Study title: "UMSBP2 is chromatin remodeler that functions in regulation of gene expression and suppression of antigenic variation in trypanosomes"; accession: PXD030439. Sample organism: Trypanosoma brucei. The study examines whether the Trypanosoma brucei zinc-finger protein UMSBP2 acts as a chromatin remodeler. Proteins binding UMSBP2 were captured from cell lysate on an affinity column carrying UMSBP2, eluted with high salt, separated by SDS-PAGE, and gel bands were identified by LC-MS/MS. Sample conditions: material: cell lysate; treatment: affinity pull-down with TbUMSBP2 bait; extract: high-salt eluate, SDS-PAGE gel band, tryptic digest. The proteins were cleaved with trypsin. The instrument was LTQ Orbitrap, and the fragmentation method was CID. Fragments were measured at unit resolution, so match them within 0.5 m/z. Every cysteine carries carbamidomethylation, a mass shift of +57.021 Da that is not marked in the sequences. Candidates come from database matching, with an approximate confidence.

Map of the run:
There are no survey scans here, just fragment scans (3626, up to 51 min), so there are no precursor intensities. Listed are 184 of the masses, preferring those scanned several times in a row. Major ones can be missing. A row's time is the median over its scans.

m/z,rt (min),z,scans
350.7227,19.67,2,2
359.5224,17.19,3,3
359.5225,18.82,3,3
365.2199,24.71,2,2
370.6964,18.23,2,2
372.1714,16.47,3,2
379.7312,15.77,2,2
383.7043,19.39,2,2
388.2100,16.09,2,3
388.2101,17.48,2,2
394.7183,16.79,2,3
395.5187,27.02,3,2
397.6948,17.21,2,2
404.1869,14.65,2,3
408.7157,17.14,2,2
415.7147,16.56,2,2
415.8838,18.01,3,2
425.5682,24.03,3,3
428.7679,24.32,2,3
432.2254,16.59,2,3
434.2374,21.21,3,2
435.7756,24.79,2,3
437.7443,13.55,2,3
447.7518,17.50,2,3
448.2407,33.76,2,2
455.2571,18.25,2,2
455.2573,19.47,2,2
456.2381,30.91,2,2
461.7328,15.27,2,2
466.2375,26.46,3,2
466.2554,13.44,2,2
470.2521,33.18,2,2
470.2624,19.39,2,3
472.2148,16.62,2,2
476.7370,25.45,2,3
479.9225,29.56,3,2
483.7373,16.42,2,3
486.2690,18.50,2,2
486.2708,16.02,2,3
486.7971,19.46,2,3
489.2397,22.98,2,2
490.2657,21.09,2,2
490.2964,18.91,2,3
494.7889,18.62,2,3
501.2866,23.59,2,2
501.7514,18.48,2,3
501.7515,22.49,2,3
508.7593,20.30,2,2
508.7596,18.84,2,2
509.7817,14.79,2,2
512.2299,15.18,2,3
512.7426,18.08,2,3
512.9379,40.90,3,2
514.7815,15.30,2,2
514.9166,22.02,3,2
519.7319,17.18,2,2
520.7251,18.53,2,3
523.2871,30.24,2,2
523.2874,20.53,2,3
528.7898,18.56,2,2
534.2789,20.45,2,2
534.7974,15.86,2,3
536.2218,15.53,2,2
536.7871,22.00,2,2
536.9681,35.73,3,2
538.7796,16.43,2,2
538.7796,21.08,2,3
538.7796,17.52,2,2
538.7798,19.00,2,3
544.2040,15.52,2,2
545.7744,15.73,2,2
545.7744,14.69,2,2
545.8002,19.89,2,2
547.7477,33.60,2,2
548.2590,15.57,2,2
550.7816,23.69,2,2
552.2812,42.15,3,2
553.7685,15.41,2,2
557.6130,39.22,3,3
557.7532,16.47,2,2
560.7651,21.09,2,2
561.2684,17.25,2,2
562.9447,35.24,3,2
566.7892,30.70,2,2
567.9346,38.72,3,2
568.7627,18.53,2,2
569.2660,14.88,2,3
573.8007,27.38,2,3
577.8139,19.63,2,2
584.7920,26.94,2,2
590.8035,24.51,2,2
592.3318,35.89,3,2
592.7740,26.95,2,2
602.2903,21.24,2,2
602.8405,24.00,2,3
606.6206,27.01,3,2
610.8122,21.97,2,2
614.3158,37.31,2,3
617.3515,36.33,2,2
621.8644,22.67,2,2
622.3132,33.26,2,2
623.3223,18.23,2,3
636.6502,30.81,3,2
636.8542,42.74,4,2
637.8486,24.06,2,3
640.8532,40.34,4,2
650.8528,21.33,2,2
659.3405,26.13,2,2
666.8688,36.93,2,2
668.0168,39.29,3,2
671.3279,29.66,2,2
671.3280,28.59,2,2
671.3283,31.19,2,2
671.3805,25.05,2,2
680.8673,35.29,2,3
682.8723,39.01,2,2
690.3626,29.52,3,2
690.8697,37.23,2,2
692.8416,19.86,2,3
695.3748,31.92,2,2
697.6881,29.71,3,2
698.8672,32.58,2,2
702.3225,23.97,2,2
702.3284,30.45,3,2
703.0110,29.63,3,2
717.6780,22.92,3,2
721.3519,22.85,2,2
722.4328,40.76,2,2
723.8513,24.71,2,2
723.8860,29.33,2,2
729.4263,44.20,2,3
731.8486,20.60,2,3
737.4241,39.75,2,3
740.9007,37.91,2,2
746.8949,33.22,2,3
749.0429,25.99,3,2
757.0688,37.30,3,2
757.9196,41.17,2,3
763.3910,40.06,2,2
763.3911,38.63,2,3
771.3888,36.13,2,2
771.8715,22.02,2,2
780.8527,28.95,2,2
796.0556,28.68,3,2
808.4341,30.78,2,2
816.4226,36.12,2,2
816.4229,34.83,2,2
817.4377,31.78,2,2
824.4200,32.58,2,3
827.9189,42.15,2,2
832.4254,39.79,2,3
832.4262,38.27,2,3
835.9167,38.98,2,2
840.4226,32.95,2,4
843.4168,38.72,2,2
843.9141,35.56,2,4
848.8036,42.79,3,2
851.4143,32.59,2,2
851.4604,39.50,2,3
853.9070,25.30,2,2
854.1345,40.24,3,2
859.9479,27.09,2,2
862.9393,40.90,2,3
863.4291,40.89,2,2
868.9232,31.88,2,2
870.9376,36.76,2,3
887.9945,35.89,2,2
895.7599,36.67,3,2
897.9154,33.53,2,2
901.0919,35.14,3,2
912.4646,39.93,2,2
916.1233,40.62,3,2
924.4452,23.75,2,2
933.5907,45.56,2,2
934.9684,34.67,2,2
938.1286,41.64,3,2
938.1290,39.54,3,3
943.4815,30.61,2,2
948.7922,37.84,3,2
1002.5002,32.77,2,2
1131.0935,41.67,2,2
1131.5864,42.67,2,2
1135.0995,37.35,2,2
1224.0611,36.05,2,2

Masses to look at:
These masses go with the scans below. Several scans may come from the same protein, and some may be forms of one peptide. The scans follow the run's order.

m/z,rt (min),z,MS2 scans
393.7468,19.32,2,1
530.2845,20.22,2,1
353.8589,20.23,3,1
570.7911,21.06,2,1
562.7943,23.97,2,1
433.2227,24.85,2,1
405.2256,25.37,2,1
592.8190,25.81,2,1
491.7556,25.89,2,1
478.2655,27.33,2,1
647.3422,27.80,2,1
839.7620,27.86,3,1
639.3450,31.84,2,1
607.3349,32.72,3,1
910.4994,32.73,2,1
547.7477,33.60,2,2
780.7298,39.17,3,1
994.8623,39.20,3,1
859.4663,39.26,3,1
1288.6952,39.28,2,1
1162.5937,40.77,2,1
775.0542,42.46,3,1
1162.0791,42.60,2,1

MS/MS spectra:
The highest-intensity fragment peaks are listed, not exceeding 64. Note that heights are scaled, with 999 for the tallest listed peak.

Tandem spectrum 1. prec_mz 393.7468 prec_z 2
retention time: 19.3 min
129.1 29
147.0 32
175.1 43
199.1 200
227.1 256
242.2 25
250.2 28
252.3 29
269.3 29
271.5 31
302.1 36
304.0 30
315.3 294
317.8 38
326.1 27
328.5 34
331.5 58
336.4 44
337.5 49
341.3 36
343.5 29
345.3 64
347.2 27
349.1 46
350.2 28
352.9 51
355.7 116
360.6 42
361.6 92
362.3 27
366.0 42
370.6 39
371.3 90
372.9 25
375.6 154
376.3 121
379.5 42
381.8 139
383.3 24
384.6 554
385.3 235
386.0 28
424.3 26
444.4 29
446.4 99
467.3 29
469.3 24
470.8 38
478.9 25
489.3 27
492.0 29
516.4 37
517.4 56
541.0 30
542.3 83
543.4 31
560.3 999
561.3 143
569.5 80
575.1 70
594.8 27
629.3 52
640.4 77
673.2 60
Proposed peptide: ILNTAVR
Probability correct: 0.70
Alternatives: another sequence or form, 0.30
Protein: Aminopeptidase, putative (Tb10.61.1870, Q387N9), if the peptide is right
Explained peaks: {"175.1": "y1", "199.1": "a2", "227.1": "b2", "341.3": "b3", "345.3": "y3", "384.6": "parent-H2O^2", "424.3": "b4-H2O", "446.4": "y4", "542.3": "y5-H2O", "543.4": "y5-H2O M+1", "560.3": "y5", "561.3": "y5 M+1"}

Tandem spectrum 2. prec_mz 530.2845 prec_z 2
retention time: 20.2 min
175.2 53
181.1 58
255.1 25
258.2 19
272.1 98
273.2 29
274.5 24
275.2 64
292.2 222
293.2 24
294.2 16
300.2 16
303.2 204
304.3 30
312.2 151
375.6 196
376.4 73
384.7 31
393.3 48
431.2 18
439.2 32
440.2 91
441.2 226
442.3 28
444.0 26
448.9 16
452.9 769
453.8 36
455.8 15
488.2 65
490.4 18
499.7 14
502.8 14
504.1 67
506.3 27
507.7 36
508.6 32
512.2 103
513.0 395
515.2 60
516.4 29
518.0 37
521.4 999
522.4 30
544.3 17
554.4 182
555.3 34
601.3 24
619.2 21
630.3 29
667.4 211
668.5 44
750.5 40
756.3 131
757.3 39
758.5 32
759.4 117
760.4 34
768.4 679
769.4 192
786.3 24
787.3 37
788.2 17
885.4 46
Proposed peptide: YQTLIEHR
Probability correct: 0.99
Protein: Succinyl-CoA:3-ketoacid-coenzyme A transferase (Tb11.02.0290, Q386P1)
Explained peaks: {"175.2": "y1", "275.2": "b2-NH3", "292.2": "b2", "312.2": "y2", "384.7": "y6^2", "393.3": "b3", "441.2": "y3", "442.3": "y3 M+1", "488.2": "b4-H2O", "506.3": "b4", "521.4": "parent-H2O^2", "554.4": "y4", "555.3": "y4 M+1", "601.3": "b5-H2O", "667.4": "y5", "668.5": "y5 M+1", "750.5": "y6-H2O", "768.4": "y6", "769.4": "y6 M+1", "885.4": "b7"}

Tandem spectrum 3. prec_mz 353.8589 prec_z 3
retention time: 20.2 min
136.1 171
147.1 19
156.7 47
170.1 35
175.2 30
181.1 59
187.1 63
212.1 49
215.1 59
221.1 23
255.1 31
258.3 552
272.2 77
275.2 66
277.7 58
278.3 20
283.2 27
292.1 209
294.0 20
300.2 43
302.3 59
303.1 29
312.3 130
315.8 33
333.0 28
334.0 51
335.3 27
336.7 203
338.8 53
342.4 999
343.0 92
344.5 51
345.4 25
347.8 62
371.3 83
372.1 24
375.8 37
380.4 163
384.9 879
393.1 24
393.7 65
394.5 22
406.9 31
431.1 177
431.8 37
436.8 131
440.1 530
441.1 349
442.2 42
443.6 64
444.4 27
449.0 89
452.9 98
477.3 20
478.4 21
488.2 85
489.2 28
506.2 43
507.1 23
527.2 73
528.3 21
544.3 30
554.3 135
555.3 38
The same neutral mass as scan 2, at another charge and at about the same time. Shared peaks include that scan's b2, b3, b4, y1, y2, y4 and y6^2.
Proposed peptide: YQTLIEHR
Probability correct: 0.99
Protein: Succinyl-CoA:3-ketoacid-coenzyme A transferase (Tb11.02.0290, Q386P1)
Explained peaks: {"136.1": "immonium Y", "175.2": "y1", "292.1": "b2", "312.3": "y2", "384.9": "y6^2", "393.1": "b3", "449.0": "y7^2", "488.2": "b4-H2O", "489.2": "b4-H2O M+1", "506.2": "b4", "554.3": "y4", "555.3": "y4 M+1"}

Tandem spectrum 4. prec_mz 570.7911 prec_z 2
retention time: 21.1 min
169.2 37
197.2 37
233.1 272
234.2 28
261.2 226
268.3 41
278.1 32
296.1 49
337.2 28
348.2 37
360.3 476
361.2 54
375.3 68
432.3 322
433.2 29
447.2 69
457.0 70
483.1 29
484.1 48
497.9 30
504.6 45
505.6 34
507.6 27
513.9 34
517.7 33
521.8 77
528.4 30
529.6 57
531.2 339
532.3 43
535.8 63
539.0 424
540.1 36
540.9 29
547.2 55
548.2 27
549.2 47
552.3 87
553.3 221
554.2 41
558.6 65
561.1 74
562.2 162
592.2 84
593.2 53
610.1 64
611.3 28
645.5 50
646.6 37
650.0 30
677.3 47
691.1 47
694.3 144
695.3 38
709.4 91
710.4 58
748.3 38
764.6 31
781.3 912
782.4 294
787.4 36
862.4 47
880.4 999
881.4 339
Proposed peptide: M[Oxidation]IVSYVGNNK
Probability correct: 0.99
Protein: Succinyl-CoA:3-ketoacid-coenzyme A transferase (Tb11.02.0290, Q386P1)
Explained peaks: {"233.1": "a2", "261.2": "y2 or b2", "360.3": "b3", "361.2": "b3 M+1", "375.3": "y3", "432.3": "y4", "433.2": "y4 M+1", "447.2": "b4", "531.2": "y5", "532.3": "y5 M+1", "592.2": "b5-H2O", "694.3": "y6", "695.3": "y6 M+1", "709.4": "b6", "748.3": "b7-H2O", "781.3": "y7", "782.4": "y7 M+1", "880.4": "y8", "881.4": "y8 M+1"}

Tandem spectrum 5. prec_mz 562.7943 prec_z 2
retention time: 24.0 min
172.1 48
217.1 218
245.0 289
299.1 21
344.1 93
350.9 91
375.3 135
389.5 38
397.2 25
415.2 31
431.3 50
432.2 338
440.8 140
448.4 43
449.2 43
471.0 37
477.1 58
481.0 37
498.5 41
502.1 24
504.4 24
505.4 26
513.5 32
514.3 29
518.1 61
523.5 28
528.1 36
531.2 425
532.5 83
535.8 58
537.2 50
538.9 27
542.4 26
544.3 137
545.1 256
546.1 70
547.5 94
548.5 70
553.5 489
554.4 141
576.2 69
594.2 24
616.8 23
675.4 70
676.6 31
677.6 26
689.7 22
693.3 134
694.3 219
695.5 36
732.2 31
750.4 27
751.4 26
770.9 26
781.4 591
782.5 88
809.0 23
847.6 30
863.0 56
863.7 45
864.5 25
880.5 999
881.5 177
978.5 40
Against scan 4, the neutral mass is about 15.99 Da lighter. Recurring here: scan 4's y3, y4, y5, y6, y7 and y8. Moved by the same mass: scan 4's b3 to 344.1, b4 to 431.3, b6 to 693.3.
Proposed peptide: MIVSYVGNNK
Probability correct: 0.99
Protein: Succinyl-CoA:3-ketoacid-coenzyme A transferase (Tb11.02.0290, Q386P1)
Explained peaks: {"217.1": "a2", "245.0": "b2", "344.1": "b3", "375.3": "y3", "415.2": "y4-NH3", "431.3": "b4", "432.2": "y4", "440.8": "y8^2", "531.2": "y5", "553.5": "parent-H2O^2", "576.2": "b5-H2O", "693.3": "b6", "694.3": "y6", "695.5": "y6 M+1", "750.4": "b7", "781.4": "y7", "782.5": "y7 M+1", "880.5": "y8", "881.5": "y8 M+1", "978.5": "b9"}

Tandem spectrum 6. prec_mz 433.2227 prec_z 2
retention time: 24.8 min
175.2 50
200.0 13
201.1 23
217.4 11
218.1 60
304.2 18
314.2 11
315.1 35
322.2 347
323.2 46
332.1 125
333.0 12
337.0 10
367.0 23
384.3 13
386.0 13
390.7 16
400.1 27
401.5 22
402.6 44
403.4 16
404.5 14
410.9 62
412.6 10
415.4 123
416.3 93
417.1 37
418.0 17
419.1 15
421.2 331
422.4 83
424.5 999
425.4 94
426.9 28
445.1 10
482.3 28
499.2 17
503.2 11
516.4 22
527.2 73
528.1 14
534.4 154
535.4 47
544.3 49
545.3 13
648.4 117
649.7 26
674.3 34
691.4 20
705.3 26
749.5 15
Proposed peptide: CGNLVFR
Probability correct: 0.99
Protein: Succinyl-CoA:3-ketoacid-coenzyme A transferase (Tb11.02.0290, Q386P1)
Explained peaks: {"175.2": "y1", "218.1": "b2", "315.1": "b3-NH3", "322.2": "y2", "332.1": "b3", "421.2": "y3", "422.4": "y3 M+1", "424.5": "parent-H2O^2", "527.2": "b5-NH3", "528.1": "b5-NH3 M+1", "534.4": "y4", "535.4": "y4 M+1", "544.3": "b5", "545.3": "b5 M+1", "648.4": "y5", "674.3": "b6-NH3", "691.4": "b6"}

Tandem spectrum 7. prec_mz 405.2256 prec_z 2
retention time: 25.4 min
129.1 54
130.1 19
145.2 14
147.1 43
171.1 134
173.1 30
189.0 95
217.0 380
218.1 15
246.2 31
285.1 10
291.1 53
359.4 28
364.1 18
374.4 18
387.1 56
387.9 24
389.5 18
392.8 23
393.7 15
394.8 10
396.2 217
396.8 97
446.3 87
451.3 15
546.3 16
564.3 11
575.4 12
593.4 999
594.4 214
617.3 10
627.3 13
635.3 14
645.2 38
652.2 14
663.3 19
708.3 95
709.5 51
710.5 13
Proposed peptide: TDFSIVK
Probability correct: 0.99
Protein: Succinyl-CoA:3-ketoacid-coenzyme A transferase (Tb11.02.0290, Q386P1)
Explained peaks: {"129.1": "y1-H2O", "147.1": "y1", "189.0": "a2", "217.0": "b2", "246.2": "y2", "359.4": "y3", "396.2": "parent-H2O^2", "446.3": "y4", "593.4": "y5", "594.4": "y5 M+1", "645.2": "b6-H2O", "708.3": "y6", "709.5": "y6 M+1"}

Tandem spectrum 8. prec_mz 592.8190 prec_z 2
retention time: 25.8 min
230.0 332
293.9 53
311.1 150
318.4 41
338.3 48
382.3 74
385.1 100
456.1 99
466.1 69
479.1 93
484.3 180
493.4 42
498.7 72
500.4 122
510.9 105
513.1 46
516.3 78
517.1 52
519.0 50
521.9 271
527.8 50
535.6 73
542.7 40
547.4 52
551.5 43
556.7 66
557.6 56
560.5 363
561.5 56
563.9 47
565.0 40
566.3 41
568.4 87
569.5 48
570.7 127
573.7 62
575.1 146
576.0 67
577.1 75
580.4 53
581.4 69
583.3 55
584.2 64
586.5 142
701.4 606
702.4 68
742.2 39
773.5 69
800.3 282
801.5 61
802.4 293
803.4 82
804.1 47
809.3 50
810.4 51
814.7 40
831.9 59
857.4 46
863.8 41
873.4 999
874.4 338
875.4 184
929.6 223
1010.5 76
Proposed peptide: AAIEVDPSNIR
Probability correct: 0.99
Protein: TPR-repeat-containing chaperone protein DNAJ, putative (Tb10.70.2300, Q38BB1)
Explained peaks: {"385.1": "b4", "484.3": "b5", "521.9": "y9^2", "568.4": "y5-H2O", "586.5": "y5", "701.4": "y6", "702.4": "y6 M+1", "800.3": "y7", "801.5": "y7 M+1", "929.6": "y8", "1010.5": "b10"}

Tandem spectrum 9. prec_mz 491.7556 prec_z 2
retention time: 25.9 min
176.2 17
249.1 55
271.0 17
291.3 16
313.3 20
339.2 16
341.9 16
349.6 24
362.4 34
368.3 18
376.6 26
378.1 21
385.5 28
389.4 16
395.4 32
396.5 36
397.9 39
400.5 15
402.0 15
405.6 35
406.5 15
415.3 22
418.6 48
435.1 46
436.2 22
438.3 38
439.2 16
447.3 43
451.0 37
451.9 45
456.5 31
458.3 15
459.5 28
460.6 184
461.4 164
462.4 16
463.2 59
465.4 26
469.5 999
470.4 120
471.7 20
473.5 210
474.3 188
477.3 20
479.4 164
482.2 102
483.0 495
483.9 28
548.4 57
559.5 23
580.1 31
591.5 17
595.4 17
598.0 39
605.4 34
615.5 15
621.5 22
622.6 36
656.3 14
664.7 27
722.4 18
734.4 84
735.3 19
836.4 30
Proposed peptide: FTGEYLPR
Probability correct: 0.65
Alternatives: another sequence or form, 0.35
Protein: Uncharacterized protein (Tb10.389.0360, Q388T7), if the peptide is right
Explained peaks: {"249.1": "b2", "435.1": "b4", "483.0": "parent-H2O^2", "548.4": "y4", "734.4": "y6", "735.3": "y6 M+1"}

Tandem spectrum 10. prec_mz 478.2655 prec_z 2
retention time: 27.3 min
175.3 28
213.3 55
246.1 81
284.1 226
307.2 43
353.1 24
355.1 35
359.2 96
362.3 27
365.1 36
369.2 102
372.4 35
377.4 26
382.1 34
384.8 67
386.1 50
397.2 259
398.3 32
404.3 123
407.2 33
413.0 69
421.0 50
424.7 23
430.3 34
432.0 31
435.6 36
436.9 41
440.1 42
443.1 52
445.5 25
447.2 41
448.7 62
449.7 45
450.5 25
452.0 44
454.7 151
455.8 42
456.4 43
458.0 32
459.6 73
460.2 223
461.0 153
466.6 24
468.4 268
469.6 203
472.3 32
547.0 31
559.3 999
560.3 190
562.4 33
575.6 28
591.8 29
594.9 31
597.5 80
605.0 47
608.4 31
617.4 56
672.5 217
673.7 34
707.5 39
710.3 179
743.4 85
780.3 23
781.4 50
Proposed peptide: DPALAELAR
Probability correct: 0.99
Protein: malate dehydrogenase (Tb10.61.0980, Q387X2)
Explained peaks: {"246.1": "y2", "284.1": "b3", "359.2": "y3", "369.2": "a4", "397.2": "b4", "398.3": "b4 M+1", "468.4": "b5", "559.3": "y5", "560.3": "y5 M+1", "672.5": "y6", "673.7": "y6 M+1", "710.3": "b7", "743.4": "y7", "781.4": "b8"}

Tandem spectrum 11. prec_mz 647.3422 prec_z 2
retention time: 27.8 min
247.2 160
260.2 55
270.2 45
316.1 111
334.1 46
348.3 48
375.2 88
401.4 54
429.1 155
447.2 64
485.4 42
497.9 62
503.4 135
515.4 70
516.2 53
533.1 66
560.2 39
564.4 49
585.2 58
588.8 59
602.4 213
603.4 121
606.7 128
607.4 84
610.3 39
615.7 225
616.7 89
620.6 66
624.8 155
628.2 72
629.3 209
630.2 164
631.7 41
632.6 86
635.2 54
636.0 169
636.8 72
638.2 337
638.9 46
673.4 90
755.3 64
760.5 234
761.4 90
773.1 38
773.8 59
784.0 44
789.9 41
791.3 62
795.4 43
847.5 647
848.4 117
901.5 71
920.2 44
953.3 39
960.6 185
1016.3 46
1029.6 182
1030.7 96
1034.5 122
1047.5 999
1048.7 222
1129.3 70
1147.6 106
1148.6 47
Proposed peptide: VM[Oxidation]SLSSAVQDIK
Probability correct: 0.99
Protein: Succinyl-CoA:3-ketoacid-coenzyme A transferase (Tb11.02.0290, Q386P1)
Explained peaks: {"247.2": "b2", "260.2": "y2", "316.1": "b3-H2O", "334.1": "b3", "375.2": "y3", "447.2": "b4", "485.4": "y4-H2O", "503.4": "y4", "602.4": "y5", "638.2": "parent-H2O^2", "673.4": "y6", "760.5": "y7", "761.4": "y7 M+1", "847.5": "y8", "848.4": "y8 M+1", "901.5": "b9-H2O", "960.6": "y9", "1029.6": "y10-H2O", "1030.7": "y10-H2O M+1", "1034.5": "b10", "1047.5": "y10", "1048.7": "y10 M+1", "1147.6": "b11", "1148.6": "b11 M+1"}

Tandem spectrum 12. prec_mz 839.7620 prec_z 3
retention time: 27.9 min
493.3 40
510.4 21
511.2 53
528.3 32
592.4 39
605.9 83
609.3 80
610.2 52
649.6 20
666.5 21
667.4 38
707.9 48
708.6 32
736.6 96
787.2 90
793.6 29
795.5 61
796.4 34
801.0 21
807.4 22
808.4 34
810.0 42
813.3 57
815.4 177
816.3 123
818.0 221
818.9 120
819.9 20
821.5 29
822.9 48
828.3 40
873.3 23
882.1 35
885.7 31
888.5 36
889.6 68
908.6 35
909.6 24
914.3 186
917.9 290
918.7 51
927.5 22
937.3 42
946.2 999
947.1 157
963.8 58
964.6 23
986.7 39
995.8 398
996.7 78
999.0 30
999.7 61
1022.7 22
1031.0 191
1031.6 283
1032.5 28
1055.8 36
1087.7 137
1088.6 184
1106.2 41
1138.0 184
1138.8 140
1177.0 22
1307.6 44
Proposed peptide: NGATLAVGGFGTGGM[Oxidation]PHAIM[Oxidation]QEIKK
Probability correct: 0.98
Protein: Succinyl-CoA:3-ketoacid-coenzyme A transferase (Tb11.02.0290, Q386P1)
Explained peaks: {"511.2": "b6-NH3", "528.3": "b6", "605.9": "y10^2", "609.3": "b7-H2O", "667.4": "b8-NH3", "707.9": "y12^2", "736.6": "y13^2", "787.2": "y14^2", "815.4": "y15^2", "917.9": "y17^2", "927.5": "b11-H2O", "946.2": "y18^2", "995.8": "y19^2", "1031.0": "y20^2", "1087.7": "y21^2", "1138.0": "y22^2", "1307.6": "b15"}

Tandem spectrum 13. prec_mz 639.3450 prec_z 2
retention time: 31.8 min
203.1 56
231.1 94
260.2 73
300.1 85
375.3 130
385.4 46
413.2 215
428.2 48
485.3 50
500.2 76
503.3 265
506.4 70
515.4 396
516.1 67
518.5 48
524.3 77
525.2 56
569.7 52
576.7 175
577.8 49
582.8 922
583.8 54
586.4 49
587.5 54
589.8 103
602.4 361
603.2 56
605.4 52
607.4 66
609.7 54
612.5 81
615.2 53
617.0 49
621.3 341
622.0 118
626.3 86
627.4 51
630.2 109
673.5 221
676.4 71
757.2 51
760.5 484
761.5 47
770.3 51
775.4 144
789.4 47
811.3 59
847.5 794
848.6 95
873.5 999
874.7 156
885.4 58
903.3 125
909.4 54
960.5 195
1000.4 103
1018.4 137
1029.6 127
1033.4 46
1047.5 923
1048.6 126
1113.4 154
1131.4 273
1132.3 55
Against scan 11, this peptide measures about 15.99 Da lighter. Recurring here: scan 11's y3, y4, y5, y6, y7, y8, y9 and y10. Moved by the same mass: that scan's b2 to 231.1, b10 to 1018.4.
Proposed peptide: VMSLSSAVQDIK
Probability correct: 0.99
Protein: Succinyl-CoA:3-ketoacid-coenzyme A transferase (Tb11.02.0290, Q386P1)
Explained peaks: {"203.1": "a2", "231.1": "b2", "260.2": "y2", "300.1": "b3-H2O", "375.3": "y3", "413.2": "b4-H2O", "485.3": "y4-H2O", "500.2": "b5-H2O", "503.3": "y4", "515.4": "y10-H2O^2", "524.3": "y10^2", "589.8": "y11^2", "602.4": "y5", "603.2": "y5 M+1", "605.4": "b6", "630.2": "parent-H2O^2", "673.5": "y6", "676.4": "b7", "760.5": "y7", "761.5": "y7 M+1", "775.4": "b8", "847.5": "y8", "848.6": "y8 M+1", "885.4": "b9-H2O", "903.3": "b9", "960.5": "y9", "1000.4": "b10-H2O", "1018.4": "b10", "1029.6": "y10-H2O", "1047.5": "y10", "1048.6": "y10 M+1"}

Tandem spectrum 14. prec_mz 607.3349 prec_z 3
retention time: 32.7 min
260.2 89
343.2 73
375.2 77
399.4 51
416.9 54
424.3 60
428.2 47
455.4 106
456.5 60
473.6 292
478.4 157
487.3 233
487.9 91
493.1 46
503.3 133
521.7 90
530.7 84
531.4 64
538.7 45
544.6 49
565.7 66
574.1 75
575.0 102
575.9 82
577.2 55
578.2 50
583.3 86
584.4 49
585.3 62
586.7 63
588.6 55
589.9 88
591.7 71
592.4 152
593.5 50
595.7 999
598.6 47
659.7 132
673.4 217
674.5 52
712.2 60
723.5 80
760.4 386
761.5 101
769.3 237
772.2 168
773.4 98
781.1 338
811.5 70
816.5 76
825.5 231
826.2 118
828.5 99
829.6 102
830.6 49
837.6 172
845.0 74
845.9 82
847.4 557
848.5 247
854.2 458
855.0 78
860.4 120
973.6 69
Compared with scan 11, this peptide measures about 526.31 Da heavier. Recurring here: that scan's y2, y3, y4, y6, y7 and y8. Shifted by that mass: that scan's b3 to 860.4 (b8 here), b4 to 973.6 (b9 here).
Proposed peptide: IGLDKVM[Oxidation]SLSSAVQDIK
Probability correct: 0.99
Protein: Succinyl-CoA:3-ketoacid-coenzyme A transferase (Tb11.02.0290, Q386P1)
Explained peaks: {"260.2": "y2", "375.2": "y3", "399.4": "b4", "424.3": "y8^2", "478.4": "b9-H2O^2", "487.3": "b9^2", "503.3": "y4", "530.7": "b10^2", "585.3": "y5-NH3", "659.7": "b13^2", "673.4": "y6", "674.5": "y6 M+1", "723.5": "b14^2", "760.4": "y7", "761.5": "y7 M+1", "769.3": "y14^2", "781.1": "b15^2", "825.5": "y15^2", "828.5": "b16-H2O^2", "837.6": "b16^2", "847.4": "y8", "848.5": "y8 M+1", "854.2": "y16^2", "860.4": "b8", "973.6": "b9"}

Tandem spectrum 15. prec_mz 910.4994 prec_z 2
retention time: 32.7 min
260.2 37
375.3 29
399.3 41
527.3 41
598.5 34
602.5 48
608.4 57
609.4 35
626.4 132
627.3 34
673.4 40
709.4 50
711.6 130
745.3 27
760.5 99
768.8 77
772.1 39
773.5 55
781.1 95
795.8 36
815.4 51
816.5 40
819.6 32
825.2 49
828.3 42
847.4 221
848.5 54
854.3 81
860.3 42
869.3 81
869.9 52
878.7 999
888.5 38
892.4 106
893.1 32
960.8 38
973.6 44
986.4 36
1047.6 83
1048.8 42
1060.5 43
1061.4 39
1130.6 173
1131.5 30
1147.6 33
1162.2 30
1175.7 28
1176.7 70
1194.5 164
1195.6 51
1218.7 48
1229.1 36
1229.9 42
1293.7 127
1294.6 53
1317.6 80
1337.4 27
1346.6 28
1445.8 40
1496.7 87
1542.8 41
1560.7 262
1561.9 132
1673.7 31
Same neutral mass as scan 14, in a different charge state and at about the same time. Shared peaks include that scan's b9, b15^2, y2, y3, y6, y7, y8 and y16^2.
Proposed peptide: IGLDKVM[Oxidation]SLSSAVQDIK
Probability correct: 0.99
Protein: Succinyl-CoA:3-ketoacid-coenzyme A transferase (Tb11.02.0290, Q386P1)
Explained peaks: {"260.2": "y2", "375.3": "y3", "399.3": "b4", "527.3": "b5", "602.5": "y5", "608.4": "b6-H2O", "626.4": "b6", "627.3": "b6 M+1", "673.4": "y6", "711.6": "y13^2", "745.3": "a7", "760.5": "y7", "773.5": "b7", "781.1": "b15^2", "847.4": "y8", "848.5": "y8 M+1", "854.3": "y16^2", "860.3": "b8", "973.6": "b9", "1047.6": "y10", "1048.8": "y10 M+1", "1060.5": "b10", "1130.6": "b11-NH3", "1131.5": "b11-NH3 M+1", "1147.6": "b11", "1176.7": "y11-H2O", "1194.5": "y11", "1195.6": "y11 M+1", "1218.7": "b12", "1293.7": "y12", "1294.6": "y12 M+1", "1317.6": "b13", "1445.8": "b14", "1542.8": "b15-H2O", "1560.7": "b15", "1561.9": "b15 M+1"}

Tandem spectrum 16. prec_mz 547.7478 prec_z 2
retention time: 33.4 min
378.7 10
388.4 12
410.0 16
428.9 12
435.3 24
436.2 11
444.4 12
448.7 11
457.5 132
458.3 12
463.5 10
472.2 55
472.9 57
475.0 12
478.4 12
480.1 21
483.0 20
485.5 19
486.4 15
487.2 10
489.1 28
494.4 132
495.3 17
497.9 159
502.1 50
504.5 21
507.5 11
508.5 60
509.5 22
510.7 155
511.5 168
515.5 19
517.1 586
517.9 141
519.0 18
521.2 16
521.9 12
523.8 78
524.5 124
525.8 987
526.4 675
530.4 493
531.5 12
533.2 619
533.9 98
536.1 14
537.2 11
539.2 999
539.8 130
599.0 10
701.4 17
Proposed peptide: not identified

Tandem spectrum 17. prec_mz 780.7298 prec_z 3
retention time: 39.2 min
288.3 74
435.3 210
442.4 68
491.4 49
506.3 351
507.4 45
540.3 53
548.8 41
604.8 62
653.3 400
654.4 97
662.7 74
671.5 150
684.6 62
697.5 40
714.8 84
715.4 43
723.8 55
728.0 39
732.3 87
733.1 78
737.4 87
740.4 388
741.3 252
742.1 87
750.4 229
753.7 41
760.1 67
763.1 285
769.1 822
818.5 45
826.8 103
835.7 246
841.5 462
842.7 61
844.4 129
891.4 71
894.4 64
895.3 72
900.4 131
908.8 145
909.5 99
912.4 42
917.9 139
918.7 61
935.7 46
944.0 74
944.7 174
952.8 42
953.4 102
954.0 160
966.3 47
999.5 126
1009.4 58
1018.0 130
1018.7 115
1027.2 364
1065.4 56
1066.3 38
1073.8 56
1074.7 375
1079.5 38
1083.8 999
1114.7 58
Proposed peptide: QTISHLAGSALFDSATSFAM[Oxidation]IR
Probability correct: 0.99
Protein: Succinyl-CoA:3-ketoacid-coenzyme A transferase (Tb11.02.0290, Q386P1)
Explained peaks: {"288.3": "y2", "435.3": "y3", "506.3": "y4", "507.4": "y4 M+1", "540.3": "b11^2", "604.8": "b12-H2O^2", "653.3": "y5", "654.4": "y5 M+1", "671.5": "b13^2", "740.4": "y6", "750.4": "b15^2", "841.5": "y7", "842.7": "y7 M+1", "844.4": "b17^2", "894.4": "y8-H2O", "912.4": "y8", "917.9": "b18^2", "944.7": "b19-H2O^2", "953.4": "b19^2", "999.5": "y9", "1018.0": "b20-H2O^2", "1027.2": "b20^2", "1074.7": "b21-H2O^2", "1079.5": "b11", "1083.8": "b21^2"}

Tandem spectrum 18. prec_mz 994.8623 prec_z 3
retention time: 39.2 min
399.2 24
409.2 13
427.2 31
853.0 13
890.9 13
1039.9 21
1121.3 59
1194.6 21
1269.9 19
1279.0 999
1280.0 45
Proposed peptide: AGGAGIPAFYTPTAVGTVLQTGGQITKYDK
Probability correct: 0.60
Alternatives: another sequence or form, 0.40
Protein: Succinyl-CoA:3-ketoacid-coenzyme A transferase (Tb11.02.0290, Q386P1), if the peptide is right
Explained peaks: {"399.2": "a6", "427.2": "b6", "1039.9": "y20^2", "1121.3": "y21^2", "1194.6": "y22^2", "1279.0": "y24^2"}

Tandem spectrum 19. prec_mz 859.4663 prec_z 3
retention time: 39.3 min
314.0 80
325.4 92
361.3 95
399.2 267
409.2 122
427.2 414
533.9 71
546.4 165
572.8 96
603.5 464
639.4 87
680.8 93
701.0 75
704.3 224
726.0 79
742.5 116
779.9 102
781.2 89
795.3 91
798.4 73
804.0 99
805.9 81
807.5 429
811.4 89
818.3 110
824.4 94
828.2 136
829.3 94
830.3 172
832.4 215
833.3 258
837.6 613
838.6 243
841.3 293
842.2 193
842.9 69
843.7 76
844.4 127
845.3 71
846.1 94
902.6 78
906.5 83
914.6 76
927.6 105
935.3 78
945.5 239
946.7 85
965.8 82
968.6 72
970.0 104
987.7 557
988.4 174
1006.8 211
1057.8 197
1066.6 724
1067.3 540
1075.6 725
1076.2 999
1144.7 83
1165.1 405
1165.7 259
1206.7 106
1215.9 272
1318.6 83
Proposed peptide: AGGAGIPAFYTPTAVGTVLQTGGQITK
Probability correct: 0.90
Protein: Succinyl-CoA:3-ketoacid-coenzyme A transferase (Tb11.02.0290, Q386P1)
Explained peaks: {"314.0": "b5", "361.3": "y3", "399.2": "a6", "409.2": "b6-H2O", "427.2": "b6", "546.4": "y5", "603.5": "y6", "704.3": "y7", "742.5": "b9", "807.5": "b18-H2O^2", "832.4": "y8", "927.6": "y9-H2O", "945.5": "y9", "987.7": "b21^2", "1066.6": "y21-H2O^2", "1075.6": "y21^2", "1165.1": "b25^2", "1206.7": "b26-H2O^2", "1215.9": "b26^2 or y25-H2O^2"}

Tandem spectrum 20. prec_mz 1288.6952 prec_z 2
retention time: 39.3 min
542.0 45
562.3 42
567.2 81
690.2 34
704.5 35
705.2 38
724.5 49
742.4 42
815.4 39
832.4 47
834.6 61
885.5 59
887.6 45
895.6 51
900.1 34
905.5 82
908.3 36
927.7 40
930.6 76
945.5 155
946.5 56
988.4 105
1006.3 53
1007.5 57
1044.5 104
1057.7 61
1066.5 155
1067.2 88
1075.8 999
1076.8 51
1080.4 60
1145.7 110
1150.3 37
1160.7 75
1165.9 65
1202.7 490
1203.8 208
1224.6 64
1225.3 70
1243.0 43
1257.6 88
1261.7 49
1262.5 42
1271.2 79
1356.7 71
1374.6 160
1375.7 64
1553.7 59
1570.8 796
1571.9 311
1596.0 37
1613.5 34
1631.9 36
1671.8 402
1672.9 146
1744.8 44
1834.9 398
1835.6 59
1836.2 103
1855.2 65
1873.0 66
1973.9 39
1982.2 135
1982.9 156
The same neutral mass as scan 19, in a different charge state and at about the same time. Shared peaks include scan 19's b9, y7, y8, y9 and y21^2.
Proposed peptide: AGGAGIPAFYTPTAVGTVLQTGGQITK
Probability correct: 0.99
Protein: Succinyl-CoA:3-ketoacid-coenzyme A transferase (Tb11.02.0290, Q386P1)
Explained peaks: {"567.2": "a8", "704.5": "y7", "724.5": "b9-H2O", "742.4": "b9", "815.4": "y8-NH3", "832.4": "y8", "905.5": "b10", "945.5": "y9", "946.5": "y9 M+1", "988.4": "b11-H2O", "1006.3": "b11", "1044.5": "y10", "1066.5": "y21-H2O^2", "1075.8": "y21^2", "1145.7": "y11", "1160.7": "y23^2", "1202.7": "y12", "1203.8": "y12 M+1", "1224.6": "y25^2", "1257.6": "b14-H2O", "1356.7": "b15-H2O", "1374.6": "b15", "1375.7": "b15 M+1", "1570.8": "y16", "1571.9": "y16 M+1", "1631.9": "b18", "1671.8": "y17", "1672.9": "y17 M+1", "1744.8": "b19", "1834.9": "y18", "1873.0": "b20", "1973.9": "b21", "1982.2": "y19"}

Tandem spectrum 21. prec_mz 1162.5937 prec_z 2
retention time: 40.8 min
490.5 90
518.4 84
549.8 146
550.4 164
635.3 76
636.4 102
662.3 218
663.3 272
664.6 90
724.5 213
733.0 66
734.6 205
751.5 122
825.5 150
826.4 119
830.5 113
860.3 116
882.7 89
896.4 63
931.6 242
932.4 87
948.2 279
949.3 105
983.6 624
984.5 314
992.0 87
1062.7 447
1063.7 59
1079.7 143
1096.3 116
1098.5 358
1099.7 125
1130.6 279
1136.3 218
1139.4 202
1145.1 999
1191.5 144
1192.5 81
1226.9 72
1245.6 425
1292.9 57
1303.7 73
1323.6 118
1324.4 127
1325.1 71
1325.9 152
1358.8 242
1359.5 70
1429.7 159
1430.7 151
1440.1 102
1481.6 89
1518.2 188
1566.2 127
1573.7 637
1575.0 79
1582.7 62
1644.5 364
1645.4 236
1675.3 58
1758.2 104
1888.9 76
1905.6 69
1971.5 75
Against scan 17, the neutral mass is about 15.99 Da lighter. The peaks in common include that scan's b11. Moved by the same mass: scan 17's y4 to 490.5, y6 to 724.5, y7 to 825.5, y8 to 896.4, y9 to 983.6.
Proposed peptide: QTISHLAGSALFDSATSFAMIR
Probability correct: 0.99
Protein: Succinyl-CoA:3-ketoacid-coenzyme A transferase (Tb11.02.0290, Q386P1)
Explained peaks: {"490.5": "y4", "550.4": "b5-NH3", "662.3": "b6-H2O", "663.3": "b6-NH3", "724.5": "y6", "734.6": "b7-NH3", "751.5": "b7", "825.5": "y7", "896.4": "y8", "948.2": "y18^2", "983.6": "y9", "984.5": "y9 M+1", "992.0": "y19^2", "1062.7": "b11-NH3", "1063.7": "b11-NH3 M+1", "1079.7": "b11", "1098.5": "y10", "1226.9": "b12", "1245.6": "y11", "1323.6": "b13-H2O", "1358.8": "y12", "1429.7": "y13", "1430.7": "y13 M+1", "1481.6": "b15-H2O", "1573.7": "y15", "1582.7": "b16-H2O", "1644.5": "y16", "1645.4": "y16 M+1", "1888.9": "b19-NH3"}

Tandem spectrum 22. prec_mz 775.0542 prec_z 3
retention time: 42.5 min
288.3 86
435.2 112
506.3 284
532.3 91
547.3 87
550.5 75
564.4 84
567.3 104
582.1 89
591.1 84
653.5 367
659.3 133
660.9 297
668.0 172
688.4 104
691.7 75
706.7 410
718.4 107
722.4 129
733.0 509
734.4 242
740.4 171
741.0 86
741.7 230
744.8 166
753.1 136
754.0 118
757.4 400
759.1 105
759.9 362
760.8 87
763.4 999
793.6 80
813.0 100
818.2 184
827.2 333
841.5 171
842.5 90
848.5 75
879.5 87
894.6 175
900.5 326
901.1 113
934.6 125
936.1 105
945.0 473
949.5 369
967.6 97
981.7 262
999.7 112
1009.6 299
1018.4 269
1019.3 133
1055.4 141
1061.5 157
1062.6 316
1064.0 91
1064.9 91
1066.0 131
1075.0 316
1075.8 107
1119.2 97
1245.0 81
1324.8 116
Compared with scan 17, this peptide measures about 17.03 Da lighter. The peaks in common include scan 17's y2, y3, y4, y5, y6 and y7. Shifted by that mass, divided by the ion's charge: that scan's b11 to 1062.6, b19^2 to 945.0, b20^2 to 1018.4, b21^2 to 1075.0.
Proposed peptide: [Gln->pyro-Glu]-QTISHLAGSALFDSATSFAM[Oxidation]IR
Probability correct: 0.99
Protein: Succinyl-CoA:3-ketoacid-coenzyme A transferase (Tb11.02.0290, Q386P1)
Explained peaks: {"288.3": "y2", "435.2": "y3", "506.3": "y4", "532.3": "b5-H2O or b11^2", "550.5": "b5", "653.5": "y5", "706.7": "b14^2", "722.4": "y6-H2O", "733.0": "b15-H2O^2", "734.4": "b7", "740.4": "y6", "763.4": "a8", "827.2": "b17-H2O^2", "841.5": "y7", "842.5": "y7 M+1", "900.5": "b18-H2O^2", "936.1": "b19-H2O^2", "945.0": "b19^2", "949.5": "b10", "999.7": "y19^2 or y9", "1009.6": "b20-H2O^2", "1018.4": "b20^2", "1062.6": "b11", "1066.0": "b21-H2O^2", "1075.0": "b21^2", "1324.8": "b13"}

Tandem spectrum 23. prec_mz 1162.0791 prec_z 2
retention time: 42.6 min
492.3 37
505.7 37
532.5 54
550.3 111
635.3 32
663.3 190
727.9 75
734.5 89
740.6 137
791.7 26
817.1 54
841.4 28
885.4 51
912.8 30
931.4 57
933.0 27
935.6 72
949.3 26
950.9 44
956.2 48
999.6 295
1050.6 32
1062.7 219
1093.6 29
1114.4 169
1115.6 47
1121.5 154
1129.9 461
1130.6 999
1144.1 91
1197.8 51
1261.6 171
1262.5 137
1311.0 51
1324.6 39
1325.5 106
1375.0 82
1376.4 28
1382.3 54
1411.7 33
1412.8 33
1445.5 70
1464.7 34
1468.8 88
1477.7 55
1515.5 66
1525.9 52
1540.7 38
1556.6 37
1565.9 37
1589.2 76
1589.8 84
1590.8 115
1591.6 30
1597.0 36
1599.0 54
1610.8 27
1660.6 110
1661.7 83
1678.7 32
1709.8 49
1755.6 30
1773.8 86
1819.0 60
Same neutral mass as scan 22, in a different charge state and at about the same time. Recurring here: that scan's b5, b7, b10, b11, b13, y6 and y7.
Proposed peptide: [Gln->pyro-Glu]-QTISHLAGSALFDSATSFAM[Oxidation]IR
Probability correct: 0.99
Protein: Succinyl-CoA:3-ketoacid-coenzyme A transferase (Tb11.02.0290, Q386P1)
Explained peaks: {"550.3": "b5", "663.3": "b6", "734.5": "b7", "740.6": "y6", "841.4": "y7", "931.4": "b10-H2O", "949.3": "b10", "956.2": "y18^2", "999.6": "y9 or y19^2", "1062.7": "b11", "1114.4": "y10", "1261.6": "y11", "1262.5": "y11 M+1", "1324.6": "b13", "1411.7": "b14", "1412.8": "b14 M+1", "1464.7": "b15-H2O", "1565.9": "b16-H2O", "1589.8": "y15", "1660.6": "y16", "1661.7": "y16 M+1", "1773.8": "y17"}

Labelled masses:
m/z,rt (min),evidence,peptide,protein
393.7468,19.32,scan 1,ILNTAVR (uncertain),"Aminopeptidase, putative (Q387N9), if the peptide is right"
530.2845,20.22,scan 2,YQTLIEHR,Succinyl-CoA:3-ketoacid-coenzyme A transferase (Q386P1)
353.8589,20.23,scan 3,YQTLIEHR,Succinyl-CoA:3-ketoacid-coenzyme A transferase (Q386P1)
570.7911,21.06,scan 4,M[Oxidation]IVSYVGNNK,Succinyl-CoA:3-ketoacid-coenzyme A transferase (Q386P1)
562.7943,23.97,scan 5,MIVSYVGNNK,Succinyl-CoA:3-ketoacid-coenzyme A transferase (Q386P1)
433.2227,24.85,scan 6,CGNLVFR,Succinyl-CoA:3-ketoacid-coenzyme A transferase (Q386P1)
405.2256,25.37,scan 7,TDFSIVK,Succinyl-CoA:3-ketoacid-coenzyme A transferase (Q386P1)
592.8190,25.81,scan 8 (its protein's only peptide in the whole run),AAIEVDPSNIR,"TPR-repeat-containing chaperone protein DNAJ, putative (Q38BB1) (rests on one peptide)"
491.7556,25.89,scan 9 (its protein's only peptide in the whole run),FTGEYLPR (uncertain),"Uncharacterized protein (Q388T7), if the peptide is right (rests on one peptide)"
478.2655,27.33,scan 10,DPALAELAR,malate dehydrogenase (Q387X2)
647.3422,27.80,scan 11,VM[Oxidation]SLSSAVQDIK,Succinyl-CoA:3-ketoacid-coenzyme A transferase (Q386P1)
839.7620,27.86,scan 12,NGATLAVGGFGTGGM[Oxidation]PHAIM[Oxidation]QEIKK,Succinyl-CoA:3-ketoacid-coenzyme A transferase (Q386P1)
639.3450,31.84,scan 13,VMSLSSAVQDIK,Succinyl-CoA:3-ketoacid-coenzyme A transferase (Q386P1)
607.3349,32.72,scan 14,IGLDKVM[Oxidation]SLSSAVQDIK,Succinyl-CoA:3-ketoacid-coenzyme A transferase (Q386P1)
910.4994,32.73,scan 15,IGLDKVM[Oxidation]SLSSAVQDIK,Succinyl-CoA:3-ketoacid-coenzyme A transferase (Q386P1)
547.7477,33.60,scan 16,not assigned,-
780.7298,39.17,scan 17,QTISHLAGSALFDSATSFAM[Oxidation]IR,Succinyl-CoA:3-ketoacid-coenzyme A transferase (Q386P1)
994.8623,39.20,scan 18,AGGAGIPAFYTPTAVGTVLQTGGQITKYDK (uncertain),"Succinyl-CoA:3-ketoacid-coenzyme A transferase (Q386P1), if the peptide is right"
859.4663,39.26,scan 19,AGGAGIPAFYTPTAVGTVLQTGGQITK,Succinyl-CoA:3-ketoacid-coenzyme A transferase (Q386P1)
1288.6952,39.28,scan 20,AGGAGIPAFYTPTAVGTVLQTGGQITK,Succinyl-CoA:3-ketoacid-coenzyme A transferase (Q386P1)
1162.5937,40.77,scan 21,QTISHLAGSALFDSATSFAMIR,Succinyl-CoA:3-ketoacid-coenzyme A transferase (Q386P1)
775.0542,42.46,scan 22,[Gln->pyro-Glu]-QTISHLAGSALFDSATSFAM[Oxidation]IR,Succinyl-CoA:3-ketoacid-coenzyme A transferase (Q386P1)
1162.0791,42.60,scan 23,[Gln->pyro-Glu]-QTISHLAGSALFDSATSFAM[Oxidation]IR,Succinyl-CoA:3-ketoacid-coenzyme A transferase (Q386P1)

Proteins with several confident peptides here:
- Scans 2, 3, 4, 5, 6, 7, 11, 12, 13, 14, 15, 17, 19, 20, 21, 22 and 23: 9 peptides of Succinyl-CoA:3-ketoacid-coenzyme A transferase (Tb11.02.0290, Q386P1). These scans cover residues 10-51, 83-92, 119-145, 177-183, 190-196, 247-254 and 344-365 of its 493 residues. Scan 18 may belong here too.